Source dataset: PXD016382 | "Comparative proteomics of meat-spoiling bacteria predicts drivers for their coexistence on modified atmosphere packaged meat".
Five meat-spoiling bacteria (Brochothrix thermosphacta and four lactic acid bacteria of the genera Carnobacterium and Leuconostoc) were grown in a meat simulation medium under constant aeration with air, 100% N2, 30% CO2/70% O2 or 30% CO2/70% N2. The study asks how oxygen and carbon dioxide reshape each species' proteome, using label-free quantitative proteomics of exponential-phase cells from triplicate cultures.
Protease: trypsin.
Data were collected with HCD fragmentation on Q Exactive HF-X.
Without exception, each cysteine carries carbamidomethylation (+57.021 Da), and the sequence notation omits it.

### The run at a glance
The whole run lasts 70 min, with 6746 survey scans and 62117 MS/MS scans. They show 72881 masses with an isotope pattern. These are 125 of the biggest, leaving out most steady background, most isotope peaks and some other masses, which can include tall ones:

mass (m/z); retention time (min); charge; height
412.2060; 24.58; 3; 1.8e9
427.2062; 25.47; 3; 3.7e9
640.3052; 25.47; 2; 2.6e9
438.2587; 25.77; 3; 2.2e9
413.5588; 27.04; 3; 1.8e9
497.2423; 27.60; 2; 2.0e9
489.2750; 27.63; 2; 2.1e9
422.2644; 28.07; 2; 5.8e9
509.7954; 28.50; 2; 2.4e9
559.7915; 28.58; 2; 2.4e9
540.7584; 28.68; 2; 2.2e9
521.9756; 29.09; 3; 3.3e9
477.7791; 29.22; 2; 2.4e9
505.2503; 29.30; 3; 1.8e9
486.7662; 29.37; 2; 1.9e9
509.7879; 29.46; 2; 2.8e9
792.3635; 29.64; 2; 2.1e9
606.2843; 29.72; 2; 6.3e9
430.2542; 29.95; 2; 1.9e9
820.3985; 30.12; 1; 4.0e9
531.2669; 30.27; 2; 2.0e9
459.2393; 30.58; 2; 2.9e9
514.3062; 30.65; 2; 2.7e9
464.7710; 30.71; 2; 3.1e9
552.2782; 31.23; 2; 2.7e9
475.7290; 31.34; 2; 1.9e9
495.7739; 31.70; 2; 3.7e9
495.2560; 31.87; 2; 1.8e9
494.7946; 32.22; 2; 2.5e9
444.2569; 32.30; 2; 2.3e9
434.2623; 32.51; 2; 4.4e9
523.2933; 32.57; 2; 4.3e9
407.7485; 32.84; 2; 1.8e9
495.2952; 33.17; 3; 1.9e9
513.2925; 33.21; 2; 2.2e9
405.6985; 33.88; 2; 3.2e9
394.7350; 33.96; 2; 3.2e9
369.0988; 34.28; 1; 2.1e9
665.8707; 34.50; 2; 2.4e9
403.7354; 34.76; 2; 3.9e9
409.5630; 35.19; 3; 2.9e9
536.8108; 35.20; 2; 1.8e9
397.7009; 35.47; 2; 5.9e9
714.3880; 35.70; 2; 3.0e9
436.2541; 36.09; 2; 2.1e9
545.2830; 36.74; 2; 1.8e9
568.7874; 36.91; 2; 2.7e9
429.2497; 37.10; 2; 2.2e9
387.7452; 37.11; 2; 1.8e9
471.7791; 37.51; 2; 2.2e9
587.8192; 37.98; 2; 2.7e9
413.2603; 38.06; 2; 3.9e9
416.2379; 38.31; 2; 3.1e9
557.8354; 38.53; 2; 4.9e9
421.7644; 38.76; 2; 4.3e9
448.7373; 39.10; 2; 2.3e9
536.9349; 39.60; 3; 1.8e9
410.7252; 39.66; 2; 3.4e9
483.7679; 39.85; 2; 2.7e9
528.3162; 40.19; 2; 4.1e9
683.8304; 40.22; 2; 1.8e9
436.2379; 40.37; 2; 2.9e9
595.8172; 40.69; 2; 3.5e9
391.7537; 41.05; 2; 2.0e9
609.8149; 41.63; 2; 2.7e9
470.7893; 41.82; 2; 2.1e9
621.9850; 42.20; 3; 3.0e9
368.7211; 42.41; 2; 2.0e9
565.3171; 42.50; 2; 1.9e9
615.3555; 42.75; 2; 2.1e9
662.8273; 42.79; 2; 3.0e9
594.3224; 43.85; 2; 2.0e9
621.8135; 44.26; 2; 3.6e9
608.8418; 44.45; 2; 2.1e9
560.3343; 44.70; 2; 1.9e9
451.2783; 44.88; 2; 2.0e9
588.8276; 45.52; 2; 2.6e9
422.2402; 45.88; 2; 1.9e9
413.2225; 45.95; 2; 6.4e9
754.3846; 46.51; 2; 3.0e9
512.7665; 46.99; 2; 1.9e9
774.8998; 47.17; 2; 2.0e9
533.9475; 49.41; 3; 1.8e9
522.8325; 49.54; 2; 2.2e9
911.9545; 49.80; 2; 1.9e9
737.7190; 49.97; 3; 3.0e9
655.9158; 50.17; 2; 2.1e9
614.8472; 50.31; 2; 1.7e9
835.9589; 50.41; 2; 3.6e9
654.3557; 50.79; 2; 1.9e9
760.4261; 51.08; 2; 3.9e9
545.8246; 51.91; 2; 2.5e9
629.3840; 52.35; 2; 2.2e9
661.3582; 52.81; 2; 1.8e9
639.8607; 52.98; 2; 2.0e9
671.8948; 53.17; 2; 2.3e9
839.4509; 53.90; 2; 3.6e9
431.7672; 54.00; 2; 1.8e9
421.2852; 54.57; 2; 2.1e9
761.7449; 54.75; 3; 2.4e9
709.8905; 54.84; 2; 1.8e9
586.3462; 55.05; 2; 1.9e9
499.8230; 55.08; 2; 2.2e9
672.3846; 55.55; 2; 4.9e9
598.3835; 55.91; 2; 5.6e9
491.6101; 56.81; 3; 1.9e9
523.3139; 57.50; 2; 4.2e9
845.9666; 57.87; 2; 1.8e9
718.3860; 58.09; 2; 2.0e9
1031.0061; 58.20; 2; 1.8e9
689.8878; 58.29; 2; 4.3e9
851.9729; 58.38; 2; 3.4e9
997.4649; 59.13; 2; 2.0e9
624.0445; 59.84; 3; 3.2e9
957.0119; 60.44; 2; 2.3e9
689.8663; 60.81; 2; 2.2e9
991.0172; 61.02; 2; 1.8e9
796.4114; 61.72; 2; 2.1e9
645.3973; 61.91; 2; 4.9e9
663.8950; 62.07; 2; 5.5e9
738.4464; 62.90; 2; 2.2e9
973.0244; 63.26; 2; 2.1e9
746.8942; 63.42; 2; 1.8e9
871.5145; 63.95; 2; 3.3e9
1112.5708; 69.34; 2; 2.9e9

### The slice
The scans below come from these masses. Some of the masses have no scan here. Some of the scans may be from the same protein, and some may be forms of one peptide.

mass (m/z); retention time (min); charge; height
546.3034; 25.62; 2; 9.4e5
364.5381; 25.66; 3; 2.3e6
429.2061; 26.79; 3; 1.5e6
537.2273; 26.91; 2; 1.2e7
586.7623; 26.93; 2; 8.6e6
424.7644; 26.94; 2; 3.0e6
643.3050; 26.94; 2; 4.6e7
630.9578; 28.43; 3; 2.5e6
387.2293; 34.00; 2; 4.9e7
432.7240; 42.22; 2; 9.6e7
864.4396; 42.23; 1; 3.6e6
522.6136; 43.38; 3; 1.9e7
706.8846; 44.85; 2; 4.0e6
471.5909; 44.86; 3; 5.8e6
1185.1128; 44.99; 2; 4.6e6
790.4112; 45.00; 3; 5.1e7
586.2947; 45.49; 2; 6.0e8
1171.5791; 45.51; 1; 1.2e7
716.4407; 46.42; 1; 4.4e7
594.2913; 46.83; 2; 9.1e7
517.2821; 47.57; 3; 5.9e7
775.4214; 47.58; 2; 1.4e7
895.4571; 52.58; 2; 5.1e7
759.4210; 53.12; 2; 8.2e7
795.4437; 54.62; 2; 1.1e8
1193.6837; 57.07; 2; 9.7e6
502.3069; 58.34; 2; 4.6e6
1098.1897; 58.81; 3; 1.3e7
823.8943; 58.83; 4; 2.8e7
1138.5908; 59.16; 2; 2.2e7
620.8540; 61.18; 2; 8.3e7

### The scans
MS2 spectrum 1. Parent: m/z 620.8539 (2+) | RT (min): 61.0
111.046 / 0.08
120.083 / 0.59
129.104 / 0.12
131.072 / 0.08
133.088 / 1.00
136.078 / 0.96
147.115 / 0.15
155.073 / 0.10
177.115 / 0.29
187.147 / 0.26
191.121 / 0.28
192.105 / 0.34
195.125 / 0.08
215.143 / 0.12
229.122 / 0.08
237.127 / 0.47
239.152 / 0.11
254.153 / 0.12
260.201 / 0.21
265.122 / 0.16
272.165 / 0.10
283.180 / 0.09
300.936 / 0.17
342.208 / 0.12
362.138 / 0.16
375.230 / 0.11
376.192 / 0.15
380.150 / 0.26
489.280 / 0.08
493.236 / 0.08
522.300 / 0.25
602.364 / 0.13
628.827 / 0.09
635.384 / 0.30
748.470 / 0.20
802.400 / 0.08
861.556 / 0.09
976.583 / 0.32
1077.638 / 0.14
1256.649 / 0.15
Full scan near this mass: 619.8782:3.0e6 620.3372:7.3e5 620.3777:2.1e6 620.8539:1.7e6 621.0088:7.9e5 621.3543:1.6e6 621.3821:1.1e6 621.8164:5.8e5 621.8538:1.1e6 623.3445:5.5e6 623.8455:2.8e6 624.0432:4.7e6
Annotation: 120.083 (imm(F)) | 129.104 (y1-18) | 136.078 (imm(Y)) | 147.115 (y1) | 229.122 (int. DL) | 237.127 (a2) | 260.201 (y2) | 265.122 (b2) | 342.208 (int. DLI) | 362.138 (b3-18) | 375.230 (y3) | 376.192 (int. LFD) | 380.150 (b3) | 489.280 (int. ILFD) | 493.236 (b4) | 522.300 (y4) | 635.384 (y5) | 748.470 (y6) | 861.556 (y7) | 976.583 (y8) | 1077.638 (y9)
Likeliest peptide: YTDLILFDIK [near certain, 99%]
Protein: Pyruvate formate-lyase-activating enzyme (pflA, A0A2R8A0A5)

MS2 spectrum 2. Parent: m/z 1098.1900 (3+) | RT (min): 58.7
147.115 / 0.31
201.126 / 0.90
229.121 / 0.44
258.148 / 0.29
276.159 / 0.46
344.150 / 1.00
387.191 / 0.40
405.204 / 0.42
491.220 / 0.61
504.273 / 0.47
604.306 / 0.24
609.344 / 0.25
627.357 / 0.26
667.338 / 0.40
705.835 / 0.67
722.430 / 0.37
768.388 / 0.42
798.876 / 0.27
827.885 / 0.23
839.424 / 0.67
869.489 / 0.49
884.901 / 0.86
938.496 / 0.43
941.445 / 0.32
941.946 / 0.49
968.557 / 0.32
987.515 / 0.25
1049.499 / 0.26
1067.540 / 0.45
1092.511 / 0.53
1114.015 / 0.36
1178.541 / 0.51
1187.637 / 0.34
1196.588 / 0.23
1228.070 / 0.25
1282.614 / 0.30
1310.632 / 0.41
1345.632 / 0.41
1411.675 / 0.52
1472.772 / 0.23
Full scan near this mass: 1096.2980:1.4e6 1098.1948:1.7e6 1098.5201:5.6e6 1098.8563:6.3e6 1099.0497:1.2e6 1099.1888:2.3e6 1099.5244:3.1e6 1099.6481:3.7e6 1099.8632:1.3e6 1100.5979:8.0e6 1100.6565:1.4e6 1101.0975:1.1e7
Annotation: 147.115 (y1) | 201.126 (a2) | 229.121 (b2) | 258.148 (y2-18) | 276.159 (y2) | 344.150 (b3) | 387.191 (y3-18) | 405.204 (y3) | 491.220 (b4) | 504.273 (y4) | 604.306 (b5) | 667.338 (y5) | 705.835 (b11^2) | 768.388 (y6) | 798.876 (b12^2) | 839.424 (y7) | 884.901 (b14^2) | 938.496 (y8) | 941.445 (b15^2) | 941.946 (y16^2) | 1067.540 (y9) | 1092.511 (precursor-17^3) | 1196.588 (y10) | 1282.614 (b10) | 1310.632 (y11) | 1411.675 (y12)
Likeliest peptide: DIDFLFEHQHQWGDLTNEEVATYVEEK [near certain, 99%]
Protein: Thioredoxin (CKN69_00505, A0A2R7ZY50)

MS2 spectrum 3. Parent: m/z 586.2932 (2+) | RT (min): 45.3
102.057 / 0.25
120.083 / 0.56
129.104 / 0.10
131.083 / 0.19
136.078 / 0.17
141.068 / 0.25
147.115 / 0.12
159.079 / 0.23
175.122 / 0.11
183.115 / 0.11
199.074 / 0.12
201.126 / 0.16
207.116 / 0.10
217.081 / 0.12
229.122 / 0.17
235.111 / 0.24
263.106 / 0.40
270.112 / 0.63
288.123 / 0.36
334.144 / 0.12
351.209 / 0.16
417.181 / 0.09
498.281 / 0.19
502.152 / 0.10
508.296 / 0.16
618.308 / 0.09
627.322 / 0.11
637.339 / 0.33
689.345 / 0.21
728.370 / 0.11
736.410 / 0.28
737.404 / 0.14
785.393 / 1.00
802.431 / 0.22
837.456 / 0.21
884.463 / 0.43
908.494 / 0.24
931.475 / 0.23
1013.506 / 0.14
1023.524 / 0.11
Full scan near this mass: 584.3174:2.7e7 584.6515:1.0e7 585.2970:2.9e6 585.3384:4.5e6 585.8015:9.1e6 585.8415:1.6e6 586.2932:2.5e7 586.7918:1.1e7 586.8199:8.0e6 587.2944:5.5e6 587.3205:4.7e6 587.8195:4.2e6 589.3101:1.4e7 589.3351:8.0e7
Annotation: 102.057 (imm(E)) | 120.083 (imm(F)) | 129.104 (y1-18) | 131.083 (a2) | 141.068 (b2-18) | 147.115 (y1) | 159.079 (b2) | 201.126 (int. EV-28) | 229.122 (int. EV) | 270.112 (b3-18) | 288.123 (b3) | 351.209 (y3) | 498.281 (y4) | 627.322 (y5) | 728.370 (y6) | 785.393 (y7) | 884.463 (y8) | 1013.506 (y9)
Likeliest peptide: ASEVGTEFGFK [near certain, 99%]
Protein: Thioredoxin (CKN69_00505, A0A2R7ZY50)
Probable co-eluting peptide: FDATVEVAYR, charge 2, m/z 585.80; its peaks: 175.122 (y1) | 263.106 (b2) | 334.144 (b3) | 508.296 (y4) | 637.339 (y5) | 736.410 (y6) | 837.456 (y7) | 908.494 (y8) | 1023.524 (y9)

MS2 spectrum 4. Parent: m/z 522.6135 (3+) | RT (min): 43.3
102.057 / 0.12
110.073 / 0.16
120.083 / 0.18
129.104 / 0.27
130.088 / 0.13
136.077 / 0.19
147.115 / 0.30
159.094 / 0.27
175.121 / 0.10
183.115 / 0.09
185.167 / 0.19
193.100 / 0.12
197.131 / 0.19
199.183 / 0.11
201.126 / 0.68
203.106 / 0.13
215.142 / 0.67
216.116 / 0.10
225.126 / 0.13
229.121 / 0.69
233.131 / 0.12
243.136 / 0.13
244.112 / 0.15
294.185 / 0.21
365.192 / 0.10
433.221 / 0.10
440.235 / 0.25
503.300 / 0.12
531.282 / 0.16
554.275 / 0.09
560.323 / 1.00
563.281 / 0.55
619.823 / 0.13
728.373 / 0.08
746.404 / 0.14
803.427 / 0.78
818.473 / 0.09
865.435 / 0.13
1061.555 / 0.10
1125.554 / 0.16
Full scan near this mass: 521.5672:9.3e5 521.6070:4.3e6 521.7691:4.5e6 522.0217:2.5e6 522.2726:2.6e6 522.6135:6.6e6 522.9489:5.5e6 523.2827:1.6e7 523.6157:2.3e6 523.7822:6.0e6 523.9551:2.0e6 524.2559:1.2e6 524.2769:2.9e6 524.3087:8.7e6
Annotation: 102.057 (imm(E)) | 110.073 (imm(H)) | 129.104 (y1-18) | 130.088 (y1-17) | 136.077 (imm(Y)) | 147.115 (y1) | 201.126 (a2) | 229.121 (b2) | 433.221 (y7^2) | 531.282 (y9-64^2) | 554.275 (y9-18^2) | 563.281 (y9^2) | 619.823 (y10^2) | 728.373 (y6) | 865.435 (y7) | 1061.555 (y9-64) | 1125.554 (y9)
Likeliest peptide: VEVLPYHTM(+15.99)GLYK [near certain, 99%]
Protein: Pyruvate formate-lyase-activating enzyme (pflA, A0A2R8A0A5)

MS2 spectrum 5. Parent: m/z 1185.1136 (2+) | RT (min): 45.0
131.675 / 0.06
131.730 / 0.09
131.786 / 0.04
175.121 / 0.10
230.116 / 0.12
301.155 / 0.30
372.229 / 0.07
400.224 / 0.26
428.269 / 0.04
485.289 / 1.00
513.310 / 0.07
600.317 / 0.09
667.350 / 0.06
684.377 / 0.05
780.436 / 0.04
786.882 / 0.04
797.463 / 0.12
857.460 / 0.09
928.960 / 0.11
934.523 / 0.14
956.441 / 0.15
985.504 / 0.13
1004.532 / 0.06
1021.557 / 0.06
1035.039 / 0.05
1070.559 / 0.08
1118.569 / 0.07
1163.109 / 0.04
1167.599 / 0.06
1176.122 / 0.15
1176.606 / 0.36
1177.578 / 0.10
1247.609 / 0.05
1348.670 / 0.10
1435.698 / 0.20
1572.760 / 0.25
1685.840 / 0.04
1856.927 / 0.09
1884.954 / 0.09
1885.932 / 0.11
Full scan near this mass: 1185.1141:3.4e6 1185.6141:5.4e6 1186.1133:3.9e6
Annotation: 175.121 (y1) | 230.116 (b2) | 301.155 (b3) | 372.229 (a4) | 400.224 (b4) | 428.269 (y4) | 485.289 (y5) | 513.310 (b5) | 600.317 (y6) | 667.350 (b7-17) | 684.377 (b7) | 780.436 (b8-17) | 786.882 (y15^2) | 797.463 (b8) | 857.460 (y9) | 928.960 (y18^2) | 934.523 (b9) | 985.504 (y19^2) | 1004.532 (y10) | 1021.557 (b10) | 1035.039 (y20^2) | 1070.559 (y21^2) | 1118.569 (y11) | 1176.606 (precursor-17^2) | 1247.609 (y12) | 1348.670 (y13) | 1435.698 (y14) | 1572.760 (y15) | 1685.840 (y16) | 1856.927 (y18)
Likeliest peptide: TQAVIGNIHSTENFGTVDGPGVR [near certain, 99%]
Protein: Pyruvate formate-lyase-activating enzyme (pflA, A0A2R8A0A5)

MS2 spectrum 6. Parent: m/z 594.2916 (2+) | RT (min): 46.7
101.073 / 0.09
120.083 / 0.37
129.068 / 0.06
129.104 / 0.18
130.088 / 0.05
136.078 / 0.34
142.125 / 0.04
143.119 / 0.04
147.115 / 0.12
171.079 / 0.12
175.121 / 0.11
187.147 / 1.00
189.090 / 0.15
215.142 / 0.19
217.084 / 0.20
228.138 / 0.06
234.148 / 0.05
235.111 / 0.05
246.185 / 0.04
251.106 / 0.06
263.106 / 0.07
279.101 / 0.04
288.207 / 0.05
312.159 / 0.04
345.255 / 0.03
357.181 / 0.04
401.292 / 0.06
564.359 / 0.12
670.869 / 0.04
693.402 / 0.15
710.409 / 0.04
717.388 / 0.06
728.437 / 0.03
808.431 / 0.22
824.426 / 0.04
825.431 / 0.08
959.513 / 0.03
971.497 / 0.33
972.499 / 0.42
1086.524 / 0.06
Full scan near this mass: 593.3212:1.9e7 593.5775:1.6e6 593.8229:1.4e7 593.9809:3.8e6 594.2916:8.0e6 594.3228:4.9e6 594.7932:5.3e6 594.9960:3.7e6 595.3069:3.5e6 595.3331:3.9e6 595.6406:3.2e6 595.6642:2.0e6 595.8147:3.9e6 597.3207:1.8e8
Annotation: 136.078 (imm(Y)) | 175.121 (y1) | 189.090 (a2) | 217.084 (b2) | 288.207 (y2) | 401.292 (y3) | 564.359 (y4) | 693.402 (y5) | 808.431 (y6) | 971.497 (y7) | 1086.524 (y8)
Likeliest peptide: TDYDEYLIR [near certain, 99%]
Protein: Pyruvate formate-lyase-activating enzyme (pflA, A0A2R8A0A5)

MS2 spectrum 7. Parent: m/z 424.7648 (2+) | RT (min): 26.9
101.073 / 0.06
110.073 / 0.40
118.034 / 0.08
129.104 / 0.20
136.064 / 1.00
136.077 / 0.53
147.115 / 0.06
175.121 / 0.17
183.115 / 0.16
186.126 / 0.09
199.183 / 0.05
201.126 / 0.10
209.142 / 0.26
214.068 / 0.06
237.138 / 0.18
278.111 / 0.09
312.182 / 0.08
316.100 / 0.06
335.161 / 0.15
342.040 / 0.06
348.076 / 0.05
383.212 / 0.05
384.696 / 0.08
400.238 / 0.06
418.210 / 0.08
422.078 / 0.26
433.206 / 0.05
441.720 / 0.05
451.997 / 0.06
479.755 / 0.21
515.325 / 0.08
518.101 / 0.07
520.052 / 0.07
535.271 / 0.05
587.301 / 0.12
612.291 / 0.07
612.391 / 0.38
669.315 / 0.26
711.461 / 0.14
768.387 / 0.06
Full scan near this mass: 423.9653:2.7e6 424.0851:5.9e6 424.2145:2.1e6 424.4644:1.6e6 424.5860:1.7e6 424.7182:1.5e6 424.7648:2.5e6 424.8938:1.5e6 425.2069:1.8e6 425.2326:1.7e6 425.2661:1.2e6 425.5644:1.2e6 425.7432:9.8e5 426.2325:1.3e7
Annotation: 101.073 (imm(Q)) | 110.073 (imm(H)) | 175.121 (y1) | 209.142 (a2) | 237.138 (b2) | 383.212 (y3-17) | 400.238 (y3) | 612.391 (y5) | 711.461 (y6)
Likeliest peptide: HVLVPQR [near certain, 99%]
Protein: Pyruvate formate-lyase-activating enzyme (pflA, A0A2R8A0A5)

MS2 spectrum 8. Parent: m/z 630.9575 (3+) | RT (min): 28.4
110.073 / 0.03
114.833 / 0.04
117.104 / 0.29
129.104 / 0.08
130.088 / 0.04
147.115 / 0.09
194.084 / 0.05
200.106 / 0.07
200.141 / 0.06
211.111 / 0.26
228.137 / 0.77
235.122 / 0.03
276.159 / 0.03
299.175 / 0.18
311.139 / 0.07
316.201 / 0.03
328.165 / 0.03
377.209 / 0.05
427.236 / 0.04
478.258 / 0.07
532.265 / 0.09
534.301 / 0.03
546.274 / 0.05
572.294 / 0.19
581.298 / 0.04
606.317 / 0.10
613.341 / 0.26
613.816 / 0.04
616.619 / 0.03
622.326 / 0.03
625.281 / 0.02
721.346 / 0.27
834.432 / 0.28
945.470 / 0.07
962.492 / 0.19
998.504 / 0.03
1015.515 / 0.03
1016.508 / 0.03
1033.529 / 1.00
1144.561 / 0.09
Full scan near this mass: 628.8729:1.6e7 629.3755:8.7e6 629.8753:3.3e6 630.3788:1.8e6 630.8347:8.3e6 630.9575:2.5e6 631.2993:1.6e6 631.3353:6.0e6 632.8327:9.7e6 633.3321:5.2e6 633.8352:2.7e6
Annotation: nothing assigned
Likeliest peptide: no confident match

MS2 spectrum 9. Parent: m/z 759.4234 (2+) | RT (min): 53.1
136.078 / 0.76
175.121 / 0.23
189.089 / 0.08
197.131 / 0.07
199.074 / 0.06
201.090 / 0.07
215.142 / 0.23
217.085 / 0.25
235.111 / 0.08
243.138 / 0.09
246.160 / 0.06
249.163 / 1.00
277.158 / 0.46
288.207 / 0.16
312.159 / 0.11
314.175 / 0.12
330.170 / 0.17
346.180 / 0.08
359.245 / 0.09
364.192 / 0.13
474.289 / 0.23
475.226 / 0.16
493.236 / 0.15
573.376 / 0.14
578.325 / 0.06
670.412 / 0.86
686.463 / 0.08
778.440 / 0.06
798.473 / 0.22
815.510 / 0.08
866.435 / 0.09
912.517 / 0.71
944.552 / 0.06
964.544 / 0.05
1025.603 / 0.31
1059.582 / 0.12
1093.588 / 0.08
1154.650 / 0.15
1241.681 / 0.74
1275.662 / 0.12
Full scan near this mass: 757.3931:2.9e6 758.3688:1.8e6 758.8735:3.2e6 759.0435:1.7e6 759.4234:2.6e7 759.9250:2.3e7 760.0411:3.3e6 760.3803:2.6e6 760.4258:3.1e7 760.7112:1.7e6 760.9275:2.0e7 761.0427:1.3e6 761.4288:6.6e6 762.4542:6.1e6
Annotation: 136.078 (imm(Y)) | 175.121 (y1) | 189.089 (int. SE-28) | 197.131 (int. PV) | 199.074 (int. SE-18) | 217.085 (int. SE) | 249.163 (a2) | 277.158 (b2) | 288.207 (y2) | 346.180 (b3-18) | 364.192 (b3) | 474.289 (y3) | 475.226 (b4-18) | 493.236 (b4) | 670.412 (y5) | 798.473 (y6) | 912.517 (y7) | 1025.603 (y8) | 1154.650 (y9) | 1241.681 (y10)
Likeliest peptide: YLSEINQPVWIR [near certain, 99%]
Protein: Pyruvate formate-lyase-activating enzyme (pflA, A0A2R8A0A5)
Probable co-eluting peptide: ELSEDEELTILAR, charge 2, m/z 759.40; its peaks: 243.138 (b2) | 246.160 (y2) | 330.170 (b3) | 359.245 (y3) | 573.376 (y5) | 686.463 (y6) | 815.510 (y7) | 944.552 (y8) | 1059.582 (y9) | 1275.662 (y11)

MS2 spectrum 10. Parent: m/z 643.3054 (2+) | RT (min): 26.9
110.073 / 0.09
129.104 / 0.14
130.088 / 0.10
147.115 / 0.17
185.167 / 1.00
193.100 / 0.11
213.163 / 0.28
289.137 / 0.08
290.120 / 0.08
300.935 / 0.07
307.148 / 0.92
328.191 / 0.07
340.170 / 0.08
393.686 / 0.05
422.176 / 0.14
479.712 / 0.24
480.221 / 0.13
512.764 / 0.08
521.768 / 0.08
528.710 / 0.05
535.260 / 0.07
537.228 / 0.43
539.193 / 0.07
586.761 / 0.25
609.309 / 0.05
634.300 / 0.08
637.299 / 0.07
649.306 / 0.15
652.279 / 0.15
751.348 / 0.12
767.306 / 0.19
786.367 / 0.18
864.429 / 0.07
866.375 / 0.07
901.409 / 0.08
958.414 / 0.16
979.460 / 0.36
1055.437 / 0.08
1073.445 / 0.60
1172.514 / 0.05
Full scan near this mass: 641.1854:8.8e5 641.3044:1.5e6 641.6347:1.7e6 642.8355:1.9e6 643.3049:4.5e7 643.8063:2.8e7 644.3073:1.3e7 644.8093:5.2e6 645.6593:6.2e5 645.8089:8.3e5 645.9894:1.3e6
Annotation: 110.073 (imm(H)) | 129.104 (y1-18) | 130.088 (y1-17) | 147.115 (y1) | 185.167 (a2) | 213.163 (b2) | 289.137 (y2-18) | 290.120 (y2-17) | 307.148 (y2) | 328.191 (b3) | 393.686 (y6^2) | 422.176 (y3) | 479.712 (y8^2) | 528.710 (y9-17^2) | 535.260 (y4) | 537.228 (y9^2) | 586.761 (y10^2) | 609.309 (a6) | 634.300 (precursor-18^2) | 637.299 (b6) | 649.306 (y5) | 751.348 (b7) | 786.367 (y6) | 864.429 (b8) | 958.414 (y8) | 979.460 (b9) | 1055.437 (y9-18) | 1073.445 (y9) | 1172.514 (y10)
Likeliest peptide: LVDGDHNIDCK [near certain, 99%]
Protein: Alkylphosphonate utilization protein (CKN69_03315, A0A2R7ZRJ2)

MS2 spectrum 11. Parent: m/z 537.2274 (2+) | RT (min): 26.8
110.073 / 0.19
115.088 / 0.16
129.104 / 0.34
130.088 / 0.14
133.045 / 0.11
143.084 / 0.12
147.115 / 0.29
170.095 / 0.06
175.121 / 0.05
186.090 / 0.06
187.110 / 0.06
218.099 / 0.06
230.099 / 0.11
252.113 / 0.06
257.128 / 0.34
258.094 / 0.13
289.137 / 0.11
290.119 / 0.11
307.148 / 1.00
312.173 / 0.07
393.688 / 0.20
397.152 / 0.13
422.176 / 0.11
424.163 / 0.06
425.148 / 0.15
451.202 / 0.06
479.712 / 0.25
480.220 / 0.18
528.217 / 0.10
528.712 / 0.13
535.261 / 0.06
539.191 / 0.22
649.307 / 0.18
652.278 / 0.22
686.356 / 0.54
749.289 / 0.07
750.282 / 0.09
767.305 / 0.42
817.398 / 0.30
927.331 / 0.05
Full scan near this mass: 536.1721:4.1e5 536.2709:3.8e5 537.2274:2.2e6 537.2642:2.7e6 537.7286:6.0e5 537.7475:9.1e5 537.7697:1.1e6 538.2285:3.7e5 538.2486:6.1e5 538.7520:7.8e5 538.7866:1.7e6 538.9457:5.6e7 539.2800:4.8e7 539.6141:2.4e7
Compared with scan 10, this peptide measures about 212.16 Da lighter. The two peak together, so the shorter may have broken off the longer in the ion source. Shared peaks include that scan's y1, y2, y3, y4, y5, y6^2 and y8^2. Moved by the same mass: scan 10's b6 to 425.148 (b4 here), b7 to 539.191 (b5 here), b8 to 652.278 (b6 here), b9 to 767.305 (b7 here).
Annotation: 110.073 (imm(H)) | 129.104 (y1-18) | 130.088 (y1-17) | 133.045 (imm(C(cam))) | 147.115 (y1) | 252.113 (int. HN) | 289.137 (y2-18) | 290.119 (y2-17) | 307.148 (y2) | 393.688 (y6^2) | 397.152 (a4) | 422.176 (y3) | 424.163 (int. GDHN) | 425.148 (b4) | 451.202 (y7^2) | 479.712 (y8^2) | 528.217 (precursor-18^2) | 528.712 (precursor-17^2) | 535.261 (y4) | 539.191 (b5) | 649.307 (y5) | 652.278 (b6) | 749.289 (b7-18) | 750.282 (b7-17) | 767.305 (b7) | 927.331 (b8)
Likeliest peptide: DGDHNIDCK [near certain, 99%]
Protein: Alkylphosphonate utilization protein (CKN69_03315, A0A2R7ZRJ2)

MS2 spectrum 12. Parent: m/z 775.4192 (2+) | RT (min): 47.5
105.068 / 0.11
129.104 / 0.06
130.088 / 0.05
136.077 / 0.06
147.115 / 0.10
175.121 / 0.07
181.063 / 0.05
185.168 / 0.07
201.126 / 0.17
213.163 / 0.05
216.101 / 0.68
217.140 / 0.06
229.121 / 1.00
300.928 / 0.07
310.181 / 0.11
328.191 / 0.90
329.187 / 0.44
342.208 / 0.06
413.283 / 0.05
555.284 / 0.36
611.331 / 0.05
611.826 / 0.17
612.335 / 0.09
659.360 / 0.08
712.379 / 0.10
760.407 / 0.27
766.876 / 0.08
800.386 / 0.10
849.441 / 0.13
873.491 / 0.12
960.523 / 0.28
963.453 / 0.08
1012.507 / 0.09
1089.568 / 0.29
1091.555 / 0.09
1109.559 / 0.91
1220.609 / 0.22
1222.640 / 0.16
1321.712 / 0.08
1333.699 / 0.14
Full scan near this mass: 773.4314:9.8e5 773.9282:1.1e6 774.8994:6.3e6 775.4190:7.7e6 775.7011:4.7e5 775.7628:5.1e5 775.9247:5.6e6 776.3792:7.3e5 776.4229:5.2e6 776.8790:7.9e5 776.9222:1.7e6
Against scan 4, this peptide measures about 15.99 Da lighter. Recurring here: that scan's b2 and y1. Shifted by that mass, divided by the ion's charge: scan 4's y6 to 712.379, y7 to 849.441, y9 to 1109.559, y9^2 to 555.284, y10^2 to 611.826.
Annotation: 129.104 (y1-18) | 130.088 (y1-17) | 136.077 (imm(Y)) | 147.115 (y1) | 185.168 (int. VL-28) | 201.126 (a2) | 213.163 (int. VL) | 229.121 (b2) | 310.181 (y2) | 328.191 (b3) | 342.208 (int. EVL) | 555.284 (y9^2) | 611.331 (y5) | 611.826 (y10^2) | 712.379 (y6) | 849.441 (y7) | 1012.507 (y8) | 1091.555 (y9-18) | 1109.559 (y9) | 1222.640 (y10) | 1321.712 (y11)
Likeliest peptide: VEVLPYHTMGLYK [near certain, 99%]
Protein: Pyruvate formate-lyase-activating enzyme (pflA, A0A2R8A0A5)
Probable co-eluting peptide: SQLMESITNEQLR, charge 2, m/z 774.90; its peaks: 175.121 (y1) | 216.101 (b2) | 329.187 (b3) | 659.360 (y5) | 760.407 (y6) | 873.491 (y7) | 960.523 (y8) | 1089.568 (y9) | 1220.609 (y10) | 1333.699 (y11)

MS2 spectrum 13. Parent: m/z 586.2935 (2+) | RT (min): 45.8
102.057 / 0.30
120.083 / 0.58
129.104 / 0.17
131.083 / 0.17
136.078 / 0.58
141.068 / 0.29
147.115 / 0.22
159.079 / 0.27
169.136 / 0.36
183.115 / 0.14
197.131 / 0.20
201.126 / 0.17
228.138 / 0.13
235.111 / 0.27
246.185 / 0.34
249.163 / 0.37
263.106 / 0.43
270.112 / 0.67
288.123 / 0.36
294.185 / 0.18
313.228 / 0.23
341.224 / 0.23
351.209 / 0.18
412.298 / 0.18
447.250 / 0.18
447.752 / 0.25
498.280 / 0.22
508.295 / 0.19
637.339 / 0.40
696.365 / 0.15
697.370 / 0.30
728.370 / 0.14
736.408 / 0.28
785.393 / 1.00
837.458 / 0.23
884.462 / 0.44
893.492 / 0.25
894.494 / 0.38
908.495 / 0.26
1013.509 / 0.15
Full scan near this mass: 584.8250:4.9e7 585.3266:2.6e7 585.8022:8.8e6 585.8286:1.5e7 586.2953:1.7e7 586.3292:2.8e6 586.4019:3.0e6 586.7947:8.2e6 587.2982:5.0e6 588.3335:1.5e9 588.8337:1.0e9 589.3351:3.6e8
The same precursor as scan 3 and at about the same time. Shared peaks include that scan's b3, y1, y3, y4, y6, y7, y8 and y9.
Annotation: 102.057 (imm(E)) | 120.083 (imm(F)) | 129.104 (y1-18) | 131.083 (a2) | 141.068 (b2-18) | 147.115 (y1) | 159.079 (b2) | 270.112 (b3-18) | 288.123 (b3) | 294.185 (y2) | 351.209 (y3) | 498.280 (y4) | 728.370 (y6) | 785.393 (y7) | 884.462 (y8) | 1013.509 (y9)
Likeliest peptide: ASEVGTEFGFK [near certain, 99%]
Protein: Thioredoxin (CKN69_00505, A0A2R7ZY50)
Probable co-eluting peptide: FDATVEVAYR, charge 2, m/z 585.80; its peaks: 263.106 (b2) | 508.295 (y4) | 637.339 (y5) | 736.408 (y6) | 837.458 (y7) | 908.495 (y8)

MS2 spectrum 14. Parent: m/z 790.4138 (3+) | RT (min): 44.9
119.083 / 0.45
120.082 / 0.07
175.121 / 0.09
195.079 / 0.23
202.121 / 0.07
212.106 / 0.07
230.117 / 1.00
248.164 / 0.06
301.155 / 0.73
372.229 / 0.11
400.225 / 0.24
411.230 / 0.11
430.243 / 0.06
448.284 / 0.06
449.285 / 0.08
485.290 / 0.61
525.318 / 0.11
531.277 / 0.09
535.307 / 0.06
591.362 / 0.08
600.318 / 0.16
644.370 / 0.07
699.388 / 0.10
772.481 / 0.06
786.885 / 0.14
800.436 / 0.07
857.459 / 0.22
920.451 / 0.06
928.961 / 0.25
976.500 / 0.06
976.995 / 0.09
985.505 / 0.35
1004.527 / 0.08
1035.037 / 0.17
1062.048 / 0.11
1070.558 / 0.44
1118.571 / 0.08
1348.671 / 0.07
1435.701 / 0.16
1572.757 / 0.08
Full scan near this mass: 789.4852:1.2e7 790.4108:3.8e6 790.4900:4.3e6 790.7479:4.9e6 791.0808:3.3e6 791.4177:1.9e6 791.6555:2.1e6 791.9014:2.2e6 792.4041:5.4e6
The same neutral mass as scan 5, at another charge and at about the same time. Shared peaks include that scan's y13, y14, y15, y15^2, y18^2, y19^2, y20^2 and y21^2.
Annotation: 120.082 (imm(F)) | 175.121 (y1) | 202.121 (a2) | 212.106 (b2-18) | 230.117 (b2) | 301.155 (b3) | 372.229 (a4) | 400.225 (b4) | 485.290 (y5) | 600.318 (y6) | 699.388 (y7) | 786.885 (y15^2) | 800.436 (y8) | 857.459 (y9) | 920.451 (y18-17^2) | 928.961 (y18^2) | 976.500 (y19-18^2) | 976.995 (y19-17^2) | 985.505 (y19^2) | 1004.527 (y10) | 1035.037 (y20^2) | 1062.048 (y21-17^2) | 1070.558 (y21^2) | 1118.571 (y11) | 1348.671 (y13) | 1435.701 (y14) | 1572.757 (y15)
Likeliest peptide: TQAVIGNIHSTENFGTVDGPGVR [near certain, 99%]
Protein: Pyruvate formate-lyase-activating enzyme (pflA, A0A2R8A0A5)

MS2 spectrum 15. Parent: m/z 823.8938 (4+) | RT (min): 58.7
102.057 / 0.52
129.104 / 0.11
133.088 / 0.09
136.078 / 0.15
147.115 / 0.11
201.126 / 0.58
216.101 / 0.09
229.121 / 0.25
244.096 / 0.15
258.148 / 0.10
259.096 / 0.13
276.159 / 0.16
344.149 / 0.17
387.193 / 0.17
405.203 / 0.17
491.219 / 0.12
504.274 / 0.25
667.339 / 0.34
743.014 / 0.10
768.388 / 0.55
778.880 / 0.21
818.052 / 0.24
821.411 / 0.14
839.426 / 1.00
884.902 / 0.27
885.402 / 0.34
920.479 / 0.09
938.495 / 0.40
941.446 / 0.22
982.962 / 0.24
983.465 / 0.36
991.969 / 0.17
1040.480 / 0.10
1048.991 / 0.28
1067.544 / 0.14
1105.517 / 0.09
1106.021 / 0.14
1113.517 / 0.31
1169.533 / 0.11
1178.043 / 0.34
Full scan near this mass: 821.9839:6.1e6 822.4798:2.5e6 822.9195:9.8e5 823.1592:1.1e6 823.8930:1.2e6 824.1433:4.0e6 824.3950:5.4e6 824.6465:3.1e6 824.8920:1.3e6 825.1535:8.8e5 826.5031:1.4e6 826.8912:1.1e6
Same neutral mass as scan 2, in a different charge state and at about the same time. The peaks in common include scan 2's y2, y3, y4, y5, y6, y7, y8 and y9.
Annotation: 102.057 (imm(E)) | 129.104 (y1-18) | 136.078 (imm(Y)) | 147.115 (y1) | 201.126 (a2) | 216.101 (int. TN) | 229.121 (b2) | 244.096 (int. NE) | 258.148 (y2-18) | 259.096 (int. EE) | 276.159 (y2) | 344.149 (b3) | 387.193 (y3-18) | 405.203 (y3) | 491.219 (b4) | 504.274 (y4) | 667.339 (y5) | 768.388 (y6) | 821.411 (y7-18) | 839.426 (y7) | 884.902 (b14^2) | 885.402 (b14^2 M+1) | 920.479 (y8-18) | 938.495 (y8) | 941.446 (b15^2) | 982.962 (b16-18^2) | 983.465 (b16-18^2 M+1) | 991.969 (b16^2) | 1040.480 (b17-17^2) | 1048.991 (b17^2) | 1067.544 (y9) | 1113.517 (b18^2) | 1178.043 (b19^2)
Likeliest peptide: DIDFLFEHQHQWGDLTNEEVATYVEEK [near certain, 99%]
Protein: Thioredoxin (CKN69_00505, A0A2R7ZY50)

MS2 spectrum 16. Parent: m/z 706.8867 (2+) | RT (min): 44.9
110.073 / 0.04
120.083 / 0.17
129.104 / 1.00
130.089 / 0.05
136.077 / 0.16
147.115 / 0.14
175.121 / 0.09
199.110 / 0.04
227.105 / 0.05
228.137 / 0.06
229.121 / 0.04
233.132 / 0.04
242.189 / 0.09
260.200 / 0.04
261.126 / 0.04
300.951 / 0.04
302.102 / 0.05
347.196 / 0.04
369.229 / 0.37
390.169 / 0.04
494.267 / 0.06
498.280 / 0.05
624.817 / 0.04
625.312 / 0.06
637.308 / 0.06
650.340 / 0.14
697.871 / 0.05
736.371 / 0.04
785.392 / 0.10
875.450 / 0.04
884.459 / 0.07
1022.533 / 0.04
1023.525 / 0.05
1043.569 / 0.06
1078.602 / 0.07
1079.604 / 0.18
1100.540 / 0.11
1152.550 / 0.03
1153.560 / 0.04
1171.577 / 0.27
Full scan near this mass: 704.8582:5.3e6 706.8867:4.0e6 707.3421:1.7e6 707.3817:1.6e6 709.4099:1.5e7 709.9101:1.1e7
Compared with scan 13, the neutral mass is about 241.19 Da heavier. The peaks in common include that scan's y1, y4, y7 and y8.
Annotation: 120.083 (imm(F)) | 129.104 (y1-18) | 130.089 (y1-17) | 147.115 (y1) | 242.189 (b2) | 498.280 (y4) | 625.312 (b12-17^2) | 650.340 (y12^2) | 785.392 (y7) | 884.459 (y8) | 1100.540 (y10) | 1153.560 (y11-18) | 1171.577 (y11)
Likeliest peptide: IKASEVGTEFGFK [near certain, 99%]
Protein: Thioredoxin (CKN69_00505, A0A2R7ZY50)

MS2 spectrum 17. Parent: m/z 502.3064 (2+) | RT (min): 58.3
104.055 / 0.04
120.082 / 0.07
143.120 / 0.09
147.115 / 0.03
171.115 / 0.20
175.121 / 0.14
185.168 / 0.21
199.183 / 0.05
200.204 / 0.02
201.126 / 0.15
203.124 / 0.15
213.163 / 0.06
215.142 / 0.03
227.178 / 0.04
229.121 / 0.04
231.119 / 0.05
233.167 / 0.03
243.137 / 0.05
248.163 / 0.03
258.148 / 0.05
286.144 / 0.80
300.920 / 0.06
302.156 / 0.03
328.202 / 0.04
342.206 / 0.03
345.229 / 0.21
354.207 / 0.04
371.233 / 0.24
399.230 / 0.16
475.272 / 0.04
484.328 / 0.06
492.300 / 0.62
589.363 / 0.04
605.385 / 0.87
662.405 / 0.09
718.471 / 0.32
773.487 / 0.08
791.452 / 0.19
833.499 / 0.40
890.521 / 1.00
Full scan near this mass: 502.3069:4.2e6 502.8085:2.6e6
Annotation: 120.082 (imm(F)) | 175.121 (y1) | 185.168 (a2) | 213.163 (b2) | 342.206 (b3) | 662.405 (y5) | 791.452 (y6)
Likeliest peptide: VIEFINIR [very likely, 85%]
Protein: Thioredoxin (CKN69_00505, A0A2R7ZY50)

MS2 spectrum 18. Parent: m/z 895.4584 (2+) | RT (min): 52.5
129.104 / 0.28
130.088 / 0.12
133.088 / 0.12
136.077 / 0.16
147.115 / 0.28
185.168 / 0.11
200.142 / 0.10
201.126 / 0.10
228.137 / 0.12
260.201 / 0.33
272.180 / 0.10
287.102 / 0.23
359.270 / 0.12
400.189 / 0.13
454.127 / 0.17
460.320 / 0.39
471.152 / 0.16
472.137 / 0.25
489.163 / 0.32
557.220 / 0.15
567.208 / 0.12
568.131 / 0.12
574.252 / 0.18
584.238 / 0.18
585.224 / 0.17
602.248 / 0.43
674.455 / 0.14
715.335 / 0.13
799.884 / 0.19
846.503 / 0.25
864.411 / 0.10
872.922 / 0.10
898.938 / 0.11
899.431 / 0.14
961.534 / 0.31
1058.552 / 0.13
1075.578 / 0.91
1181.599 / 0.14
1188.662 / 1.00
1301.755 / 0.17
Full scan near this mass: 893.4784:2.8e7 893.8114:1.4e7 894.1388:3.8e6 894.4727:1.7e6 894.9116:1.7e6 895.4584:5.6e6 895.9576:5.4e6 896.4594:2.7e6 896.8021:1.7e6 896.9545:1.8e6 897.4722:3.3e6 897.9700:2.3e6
Annotation: 129.104 (y1-18) | 130.088 (y1-17) | 147.115 (y1) | 200.142 (int. NI-28) | 201.126 (int. TV) | 228.137 (int. NI) | 260.201 (y2) | 287.102 (int. N(+0.98)GN) | 359.270 (y3) | 400.189 (int. N(+0.98)GNI) | 460.320 (y4) | 471.152 (b5-18) | 472.137 (b5-17) | 489.163 (b5) | 574.252 (a6) | 584.238 (b6-18) | 585.224 (b6-17) | 602.248 (b6) | 674.455 (y6) | 715.335 (b7) | 846.503 (y8) | 961.534 (y9) | 1058.552 (y10-17) | 1075.578 (y10) | 1188.662 (y11) | 1301.755 (y12)
Likeliest peptide: DSN(+0.98)GNILNDGDTITVIK [very likely, 95%]
Protein: Alkylphosphonate utilization protein (CKN69_03315, A0A2R7ZRJ2)

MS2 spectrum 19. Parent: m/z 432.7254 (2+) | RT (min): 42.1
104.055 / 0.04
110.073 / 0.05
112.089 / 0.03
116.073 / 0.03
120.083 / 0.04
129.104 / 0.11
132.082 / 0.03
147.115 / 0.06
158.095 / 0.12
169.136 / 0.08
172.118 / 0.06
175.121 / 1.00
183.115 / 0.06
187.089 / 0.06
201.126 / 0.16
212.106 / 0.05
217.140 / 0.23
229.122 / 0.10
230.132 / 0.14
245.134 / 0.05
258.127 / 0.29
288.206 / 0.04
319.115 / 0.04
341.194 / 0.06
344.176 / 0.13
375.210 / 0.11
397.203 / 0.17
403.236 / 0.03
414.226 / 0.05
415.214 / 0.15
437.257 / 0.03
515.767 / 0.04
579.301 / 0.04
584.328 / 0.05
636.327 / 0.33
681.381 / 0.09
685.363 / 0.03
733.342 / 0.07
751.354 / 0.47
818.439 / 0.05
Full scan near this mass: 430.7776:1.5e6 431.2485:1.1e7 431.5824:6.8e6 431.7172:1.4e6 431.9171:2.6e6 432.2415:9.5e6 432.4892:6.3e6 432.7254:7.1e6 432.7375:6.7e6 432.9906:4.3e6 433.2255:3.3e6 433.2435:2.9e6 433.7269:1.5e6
Annotation: 104.055 (imm(M)) | 120.083 (imm(F)) | 129.104 (y1-18) | 147.115 (y1) | 201.126 (a2) | 229.122 (b2) | 375.210 (y3) | 414.226 (y4-18) | 579.301 (y5) | 636.327 (y6) | 733.342 (y7-18) | 751.354 (y7)
Likeliest peptide: IDGFGPMK [near certain, 99%]
Protein: Alkylphosphonate utilization protein (CKN69_03315, A0A2R7ZRJ2)

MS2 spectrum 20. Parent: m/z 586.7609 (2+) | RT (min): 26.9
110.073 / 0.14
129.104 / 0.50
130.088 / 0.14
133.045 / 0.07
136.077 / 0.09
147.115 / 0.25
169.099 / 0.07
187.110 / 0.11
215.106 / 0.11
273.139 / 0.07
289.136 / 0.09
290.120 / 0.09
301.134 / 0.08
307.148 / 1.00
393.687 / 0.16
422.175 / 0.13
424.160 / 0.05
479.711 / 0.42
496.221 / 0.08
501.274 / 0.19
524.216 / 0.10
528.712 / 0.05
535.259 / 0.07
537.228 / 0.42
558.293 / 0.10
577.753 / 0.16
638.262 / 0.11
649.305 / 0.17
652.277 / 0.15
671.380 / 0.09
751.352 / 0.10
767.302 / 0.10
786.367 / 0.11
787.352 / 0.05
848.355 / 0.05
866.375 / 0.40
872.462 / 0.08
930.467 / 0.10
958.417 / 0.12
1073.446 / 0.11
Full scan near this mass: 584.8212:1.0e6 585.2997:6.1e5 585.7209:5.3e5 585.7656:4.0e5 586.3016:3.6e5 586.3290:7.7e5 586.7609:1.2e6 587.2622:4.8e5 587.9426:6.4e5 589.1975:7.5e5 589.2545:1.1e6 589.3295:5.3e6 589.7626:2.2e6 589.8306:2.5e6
Compared with scan 11, this peptide measures about 99.07 Da heavier. The two peak together, so the shorter may have broken off the longer in the ion source. The peaks in common include scan 11's y1, y2, y3, y4, y5, y6^2 and y8^2. Shifted by that mass: scan 11's b4 to 524.216 (b5 here), b5 to 638.262 (b6 here), b6 to 751.352 (b7 here), b7 to 866.375 (b8 here).
Annotation: 110.073 (imm(H)) | 129.104 (y1-18) | 130.088 (y1-17) | 133.045 (imm(C(cam))) | 147.115 (y1) | 187.110 (a2) | 215.106 (b2) | 289.136 (y2-18) | 290.120 (y2-17) | 307.148 (y2) | 393.687 (y6^2) | 422.175 (y3) | 424.160 (int. GDHN) | 479.711 (y8^2) | 496.221 (a5) | 524.216 (b5) | 528.712 (y9-17^2) | 535.259 (y4) | 537.228 (y9^2) | 577.753 (precursor-18^2) | 638.262 (b6) | 649.305 (y5) | 751.352 (b7) | 786.367 (y6) | 866.375 (b8) | 958.417 (y8) | 1073.446 (y9)
Likeliest peptide: VDGDHNIDCK [near certain, 99%]
Protein: Alkylphosphonate utilization protein (CKN69_03315, A0A2R7ZRJ2)

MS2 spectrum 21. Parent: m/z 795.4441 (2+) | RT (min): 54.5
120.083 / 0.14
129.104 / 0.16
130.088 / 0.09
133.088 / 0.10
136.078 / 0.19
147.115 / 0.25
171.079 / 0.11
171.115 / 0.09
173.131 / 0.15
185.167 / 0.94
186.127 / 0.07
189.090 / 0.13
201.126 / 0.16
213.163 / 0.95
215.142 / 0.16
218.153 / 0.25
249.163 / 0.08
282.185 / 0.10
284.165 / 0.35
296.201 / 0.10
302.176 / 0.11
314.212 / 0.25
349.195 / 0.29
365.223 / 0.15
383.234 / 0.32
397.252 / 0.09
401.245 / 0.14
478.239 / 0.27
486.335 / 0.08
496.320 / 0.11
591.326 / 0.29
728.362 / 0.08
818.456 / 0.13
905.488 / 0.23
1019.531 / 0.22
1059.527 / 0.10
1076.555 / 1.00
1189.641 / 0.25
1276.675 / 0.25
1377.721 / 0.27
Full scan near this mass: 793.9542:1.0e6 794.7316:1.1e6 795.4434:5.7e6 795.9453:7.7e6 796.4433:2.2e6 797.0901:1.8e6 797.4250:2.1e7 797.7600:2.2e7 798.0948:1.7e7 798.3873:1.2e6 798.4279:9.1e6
Annotation: 129.104 (y1-18) | 130.088 (y1-17) | 147.115 (y1) | 171.079 (int. TS-18) | 171.115 (int. LG) | 185.167 (a2) | 189.090 (int. TS) | 201.126 (y2-17) | 213.163 (b2) | 215.142 (int. LT) | 218.153 (y2) | 284.165 (int. LTS-18) | 296.201 (b3-18) | 302.176 (int. LTS) | 314.212 (b3) | 349.195 (y3) | 383.234 (b4-18) | 401.245 (b4) | 478.239 (y4) | 496.320 (b5-18) | 591.326 (y5) | 818.456 (y7) | 905.488 (y8) | 1019.531 (y9) | 1059.527 (y10-17) | 1076.555 (y10) | 1189.641 (y11) | 1276.675 (y12) | 1377.721 (y13)
Likeliest peptide: VLTSLGNSNILEMAK [near certain, 99%]
Protein: Pyruvate formate-lyase-activating enzyme (pflA, A0A2R8A0A5)

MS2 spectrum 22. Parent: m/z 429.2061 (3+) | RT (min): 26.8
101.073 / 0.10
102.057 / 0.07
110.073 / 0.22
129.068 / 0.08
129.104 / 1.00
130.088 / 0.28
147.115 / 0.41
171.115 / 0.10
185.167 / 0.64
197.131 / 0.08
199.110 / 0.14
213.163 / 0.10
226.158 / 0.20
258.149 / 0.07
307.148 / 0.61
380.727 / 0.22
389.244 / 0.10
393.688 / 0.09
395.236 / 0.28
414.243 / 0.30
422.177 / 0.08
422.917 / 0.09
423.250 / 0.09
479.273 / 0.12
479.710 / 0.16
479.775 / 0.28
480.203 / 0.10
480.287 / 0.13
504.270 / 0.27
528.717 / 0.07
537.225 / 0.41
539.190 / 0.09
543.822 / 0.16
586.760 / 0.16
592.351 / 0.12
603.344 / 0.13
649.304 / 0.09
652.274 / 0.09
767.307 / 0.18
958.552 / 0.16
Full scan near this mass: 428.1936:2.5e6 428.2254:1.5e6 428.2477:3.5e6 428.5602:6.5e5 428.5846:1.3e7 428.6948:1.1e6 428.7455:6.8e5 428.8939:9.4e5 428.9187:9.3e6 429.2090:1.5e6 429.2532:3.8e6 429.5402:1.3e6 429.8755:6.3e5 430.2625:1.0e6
The same neutral mass as scan 10, in a different charge state and at about the same time. The peaks in common include that scan's y1, y2, y3, y5, y6^2, y8^2, y9^2 and y10^2.
Annotation: 110.073 (imm(H)) | 129.104 (y1-18) | 130.088 (y1-17) | 147.115 (y1) | 185.167 (a2) | 213.163 (b2) | 307.148 (y2) | 393.688 (y6^2) | 422.177 (y3) | 479.710 (y8^2) | 528.717 (y9-17^2) | 537.225 (y9^2) | 586.760 (y10^2) | 649.304 (y5)
Likeliest peptide: LVDGDHNIDCK [near certain, 99%]
Protein: Alkylphosphonate utilization protein (CKN69_03315, A0A2R7ZRJ2)

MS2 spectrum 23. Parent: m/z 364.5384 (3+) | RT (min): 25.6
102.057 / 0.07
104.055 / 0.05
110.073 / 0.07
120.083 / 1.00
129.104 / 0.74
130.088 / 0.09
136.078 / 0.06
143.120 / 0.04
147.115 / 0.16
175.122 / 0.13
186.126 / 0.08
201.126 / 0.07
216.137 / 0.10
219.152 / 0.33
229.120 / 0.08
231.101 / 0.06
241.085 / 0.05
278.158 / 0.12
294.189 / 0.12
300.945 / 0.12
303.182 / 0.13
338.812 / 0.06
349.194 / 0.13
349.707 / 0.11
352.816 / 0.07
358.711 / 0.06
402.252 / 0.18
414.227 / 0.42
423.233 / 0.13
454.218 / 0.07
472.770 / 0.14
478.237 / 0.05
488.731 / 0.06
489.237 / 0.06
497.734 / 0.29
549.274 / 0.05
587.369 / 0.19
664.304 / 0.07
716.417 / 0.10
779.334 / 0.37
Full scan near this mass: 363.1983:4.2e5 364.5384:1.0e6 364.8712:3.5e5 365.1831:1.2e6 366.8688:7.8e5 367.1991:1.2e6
Annotation: 102.057 (imm(E)) | 120.083 (imm(F)) | 175.122 (y1) | 186.126 (int. GK) | 201.126 (int. VE-28) | 219.152 (a2) | 229.120 (int. VE) | 294.189 (y5^2) | 303.182 (y2) | 349.707 (y6-18^2) | 358.711 (y6^2) | 402.252 (y3) | 414.227 (y7-18^2) | 423.233 (y7^2) | 472.770 (y8^2) | 587.369 (y5) | 716.417 (y6)
Likeliest peptide: FVEEGKVQR [near certain, 99%]
Protein: Thioredoxin (CKN69_00505, A0A2R7ZY50)

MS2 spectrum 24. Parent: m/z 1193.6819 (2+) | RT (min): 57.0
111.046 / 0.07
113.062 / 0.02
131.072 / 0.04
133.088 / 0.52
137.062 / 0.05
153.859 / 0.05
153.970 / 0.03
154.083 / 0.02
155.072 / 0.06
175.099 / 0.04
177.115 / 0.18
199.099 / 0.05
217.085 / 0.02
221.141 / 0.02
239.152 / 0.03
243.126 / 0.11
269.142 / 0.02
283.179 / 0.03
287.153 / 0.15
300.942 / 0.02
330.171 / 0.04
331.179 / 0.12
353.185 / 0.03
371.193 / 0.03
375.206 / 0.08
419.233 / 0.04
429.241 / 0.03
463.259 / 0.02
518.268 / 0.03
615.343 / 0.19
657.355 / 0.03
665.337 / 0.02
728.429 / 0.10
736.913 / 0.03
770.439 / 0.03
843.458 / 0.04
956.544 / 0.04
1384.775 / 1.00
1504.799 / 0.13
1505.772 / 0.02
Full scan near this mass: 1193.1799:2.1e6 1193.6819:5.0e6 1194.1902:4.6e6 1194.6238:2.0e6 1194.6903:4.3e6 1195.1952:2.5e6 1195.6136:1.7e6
Annotation: nothing assigned
Likeliest peptide: unassigned

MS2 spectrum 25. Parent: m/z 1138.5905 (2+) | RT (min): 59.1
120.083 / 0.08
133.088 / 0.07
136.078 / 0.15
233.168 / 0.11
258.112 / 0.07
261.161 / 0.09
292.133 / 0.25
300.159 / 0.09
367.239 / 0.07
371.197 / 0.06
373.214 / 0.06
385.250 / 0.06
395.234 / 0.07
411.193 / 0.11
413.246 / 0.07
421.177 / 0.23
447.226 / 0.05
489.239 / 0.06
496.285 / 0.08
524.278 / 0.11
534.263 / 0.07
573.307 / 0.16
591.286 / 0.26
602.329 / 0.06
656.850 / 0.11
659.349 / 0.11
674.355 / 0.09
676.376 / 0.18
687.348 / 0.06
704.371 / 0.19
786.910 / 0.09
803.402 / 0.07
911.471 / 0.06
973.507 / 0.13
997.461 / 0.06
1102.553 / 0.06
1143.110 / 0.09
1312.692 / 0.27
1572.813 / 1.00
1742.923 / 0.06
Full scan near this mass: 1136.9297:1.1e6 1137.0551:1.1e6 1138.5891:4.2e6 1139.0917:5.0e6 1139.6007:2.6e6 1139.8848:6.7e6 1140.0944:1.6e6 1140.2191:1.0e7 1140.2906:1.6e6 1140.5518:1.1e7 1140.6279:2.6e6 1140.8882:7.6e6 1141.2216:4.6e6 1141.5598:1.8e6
Annotation: 136.078 (imm(Y)) | 258.112 (int. QE) | 292.133 (b2) | 300.159 (int. ELG) | 371.197 (int. QEL) | 413.246 (int. ELGI) | 421.177 (b3) | 534.263 (b4) | 573.307 (y5) | 591.286 (b5) | 656.850 (y12^2) | 674.355 (y6) | 676.376 (a6) | 687.348 (b6-17) | 704.371 (b6) | 786.910 (y14^2) | 803.402 (y7) | 973.507 (y9) | 1102.553 (y10) | 1312.692 (y12) | 1572.813 (y14) | 1742.923 (y16)
Likeliest peptide: YQELGIPYPLEGIETPATER [near certain, 99%]
Protein: Pyruvate formate-lyase-activating enzyme (pflA, A0A2R8A0A5)

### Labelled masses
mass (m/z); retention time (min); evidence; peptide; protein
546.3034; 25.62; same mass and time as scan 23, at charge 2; FVEEGKVQR; Thioredoxin (A0A2R7ZY50)
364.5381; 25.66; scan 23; FVEEGKVQR; Thioredoxin (A0A2R7ZY50)
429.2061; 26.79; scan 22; LVDGDHNIDCK; Alkylphosphonate utilization protein (A0A2R7ZRJ2)
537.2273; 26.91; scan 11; DGDHNIDCK; Alkylphosphonate utilization protein (A0A2R7ZRJ2)
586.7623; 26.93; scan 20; VDGDHNIDCK; Alkylphosphonate utilization protein (A0A2R7ZRJ2)
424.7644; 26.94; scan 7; HVLVPQR; pflA
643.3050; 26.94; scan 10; LVDGDHNIDCK; Alkylphosphonate utilization protein (A0A2R7ZRJ2)
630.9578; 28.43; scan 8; unlabelled; -
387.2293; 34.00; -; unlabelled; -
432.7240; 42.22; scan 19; IDGFGPMK; Alkylphosphonate utilization protein (A0A2R7ZRJ2)
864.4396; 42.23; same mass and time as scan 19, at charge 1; IDGFGPMK; Alkylphosphonate utilization protein (A0A2R7ZRJ2)
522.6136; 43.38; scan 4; VEVLPYHTM(+15.99)GLYK; pflA
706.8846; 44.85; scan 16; IKASEVGTEFGFK; Thioredoxin (A0A2R7ZY50)
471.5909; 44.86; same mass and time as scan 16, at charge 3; IKASEVGTEFGFK; Thioredoxin (A0A2R7ZY50)
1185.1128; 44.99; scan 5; TQAVIGNIHSTENFGTVDGPGVR; pflA
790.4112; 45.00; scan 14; TQAVIGNIHSTENFGTVDGPGVR; pflA
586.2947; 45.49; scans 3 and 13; ASEVGTEFGFK; Thioredoxin (A0A2R7ZY50)
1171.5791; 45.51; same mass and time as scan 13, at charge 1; ASEVGTEFGFK; Thioredoxin (A0A2R7ZY50)
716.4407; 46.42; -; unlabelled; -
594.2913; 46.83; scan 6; TDYDEYLIR; pflA
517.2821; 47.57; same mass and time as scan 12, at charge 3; VEVLPYHTMGLYK; pflA
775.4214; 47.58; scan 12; VEVLPYHTMGLYK; pflA
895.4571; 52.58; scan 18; DSN(+0.98)GNILNDGDTITVIK; Alkylphosphonate utilization protein (A0A2R7ZRJ2)
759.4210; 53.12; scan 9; YLSEINQPVWIR; pflA
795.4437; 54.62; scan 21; VLTSLGNSNILEMAK; pflA
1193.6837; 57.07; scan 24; unlabelled; -
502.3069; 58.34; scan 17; VIEFINIR; Thioredoxin (A0A2R7ZY50)
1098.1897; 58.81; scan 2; DIDFLFEHQHQWGDLTNEEVATYVEEK; Thioredoxin (A0A2R7ZY50)
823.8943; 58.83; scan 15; DIDFLFEHQHQWGDLTNEEVATYVEEK; Thioredoxin (A0A2R7ZY50)
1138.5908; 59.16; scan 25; YQELGIPYPLEGIETPATER; pflA
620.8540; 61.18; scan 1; YTDLILFDIK; pflA

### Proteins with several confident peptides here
- Scans 1, 4, 5, 6, 7, 9, 12, 14, 21 and 25: 8 peptides of Pyruvate formate-lyase-activating enzyme (pflA, A0A2R8A0A5). These scans cover residues 2-24, 128-137, 146-188 and 202-234 of its 252 residues.
- Scans 2, 3, 13, 15, 16, 17 and 23: 5 peptides of Thioredoxin (CKN69_00505, A0A2R7ZY50). These scans cover residues 6-18, 28-35, 53-61 and 94-120 of its 176 residues.
- Scans 10, 11, 18, 19, 20 and 22: 5 peptides of Alkylphosphonate utilization protein (CKN69_03315, A0A2R7ZRJ2). These scans cover residues 47-63 and 85-103 of its 112 residues.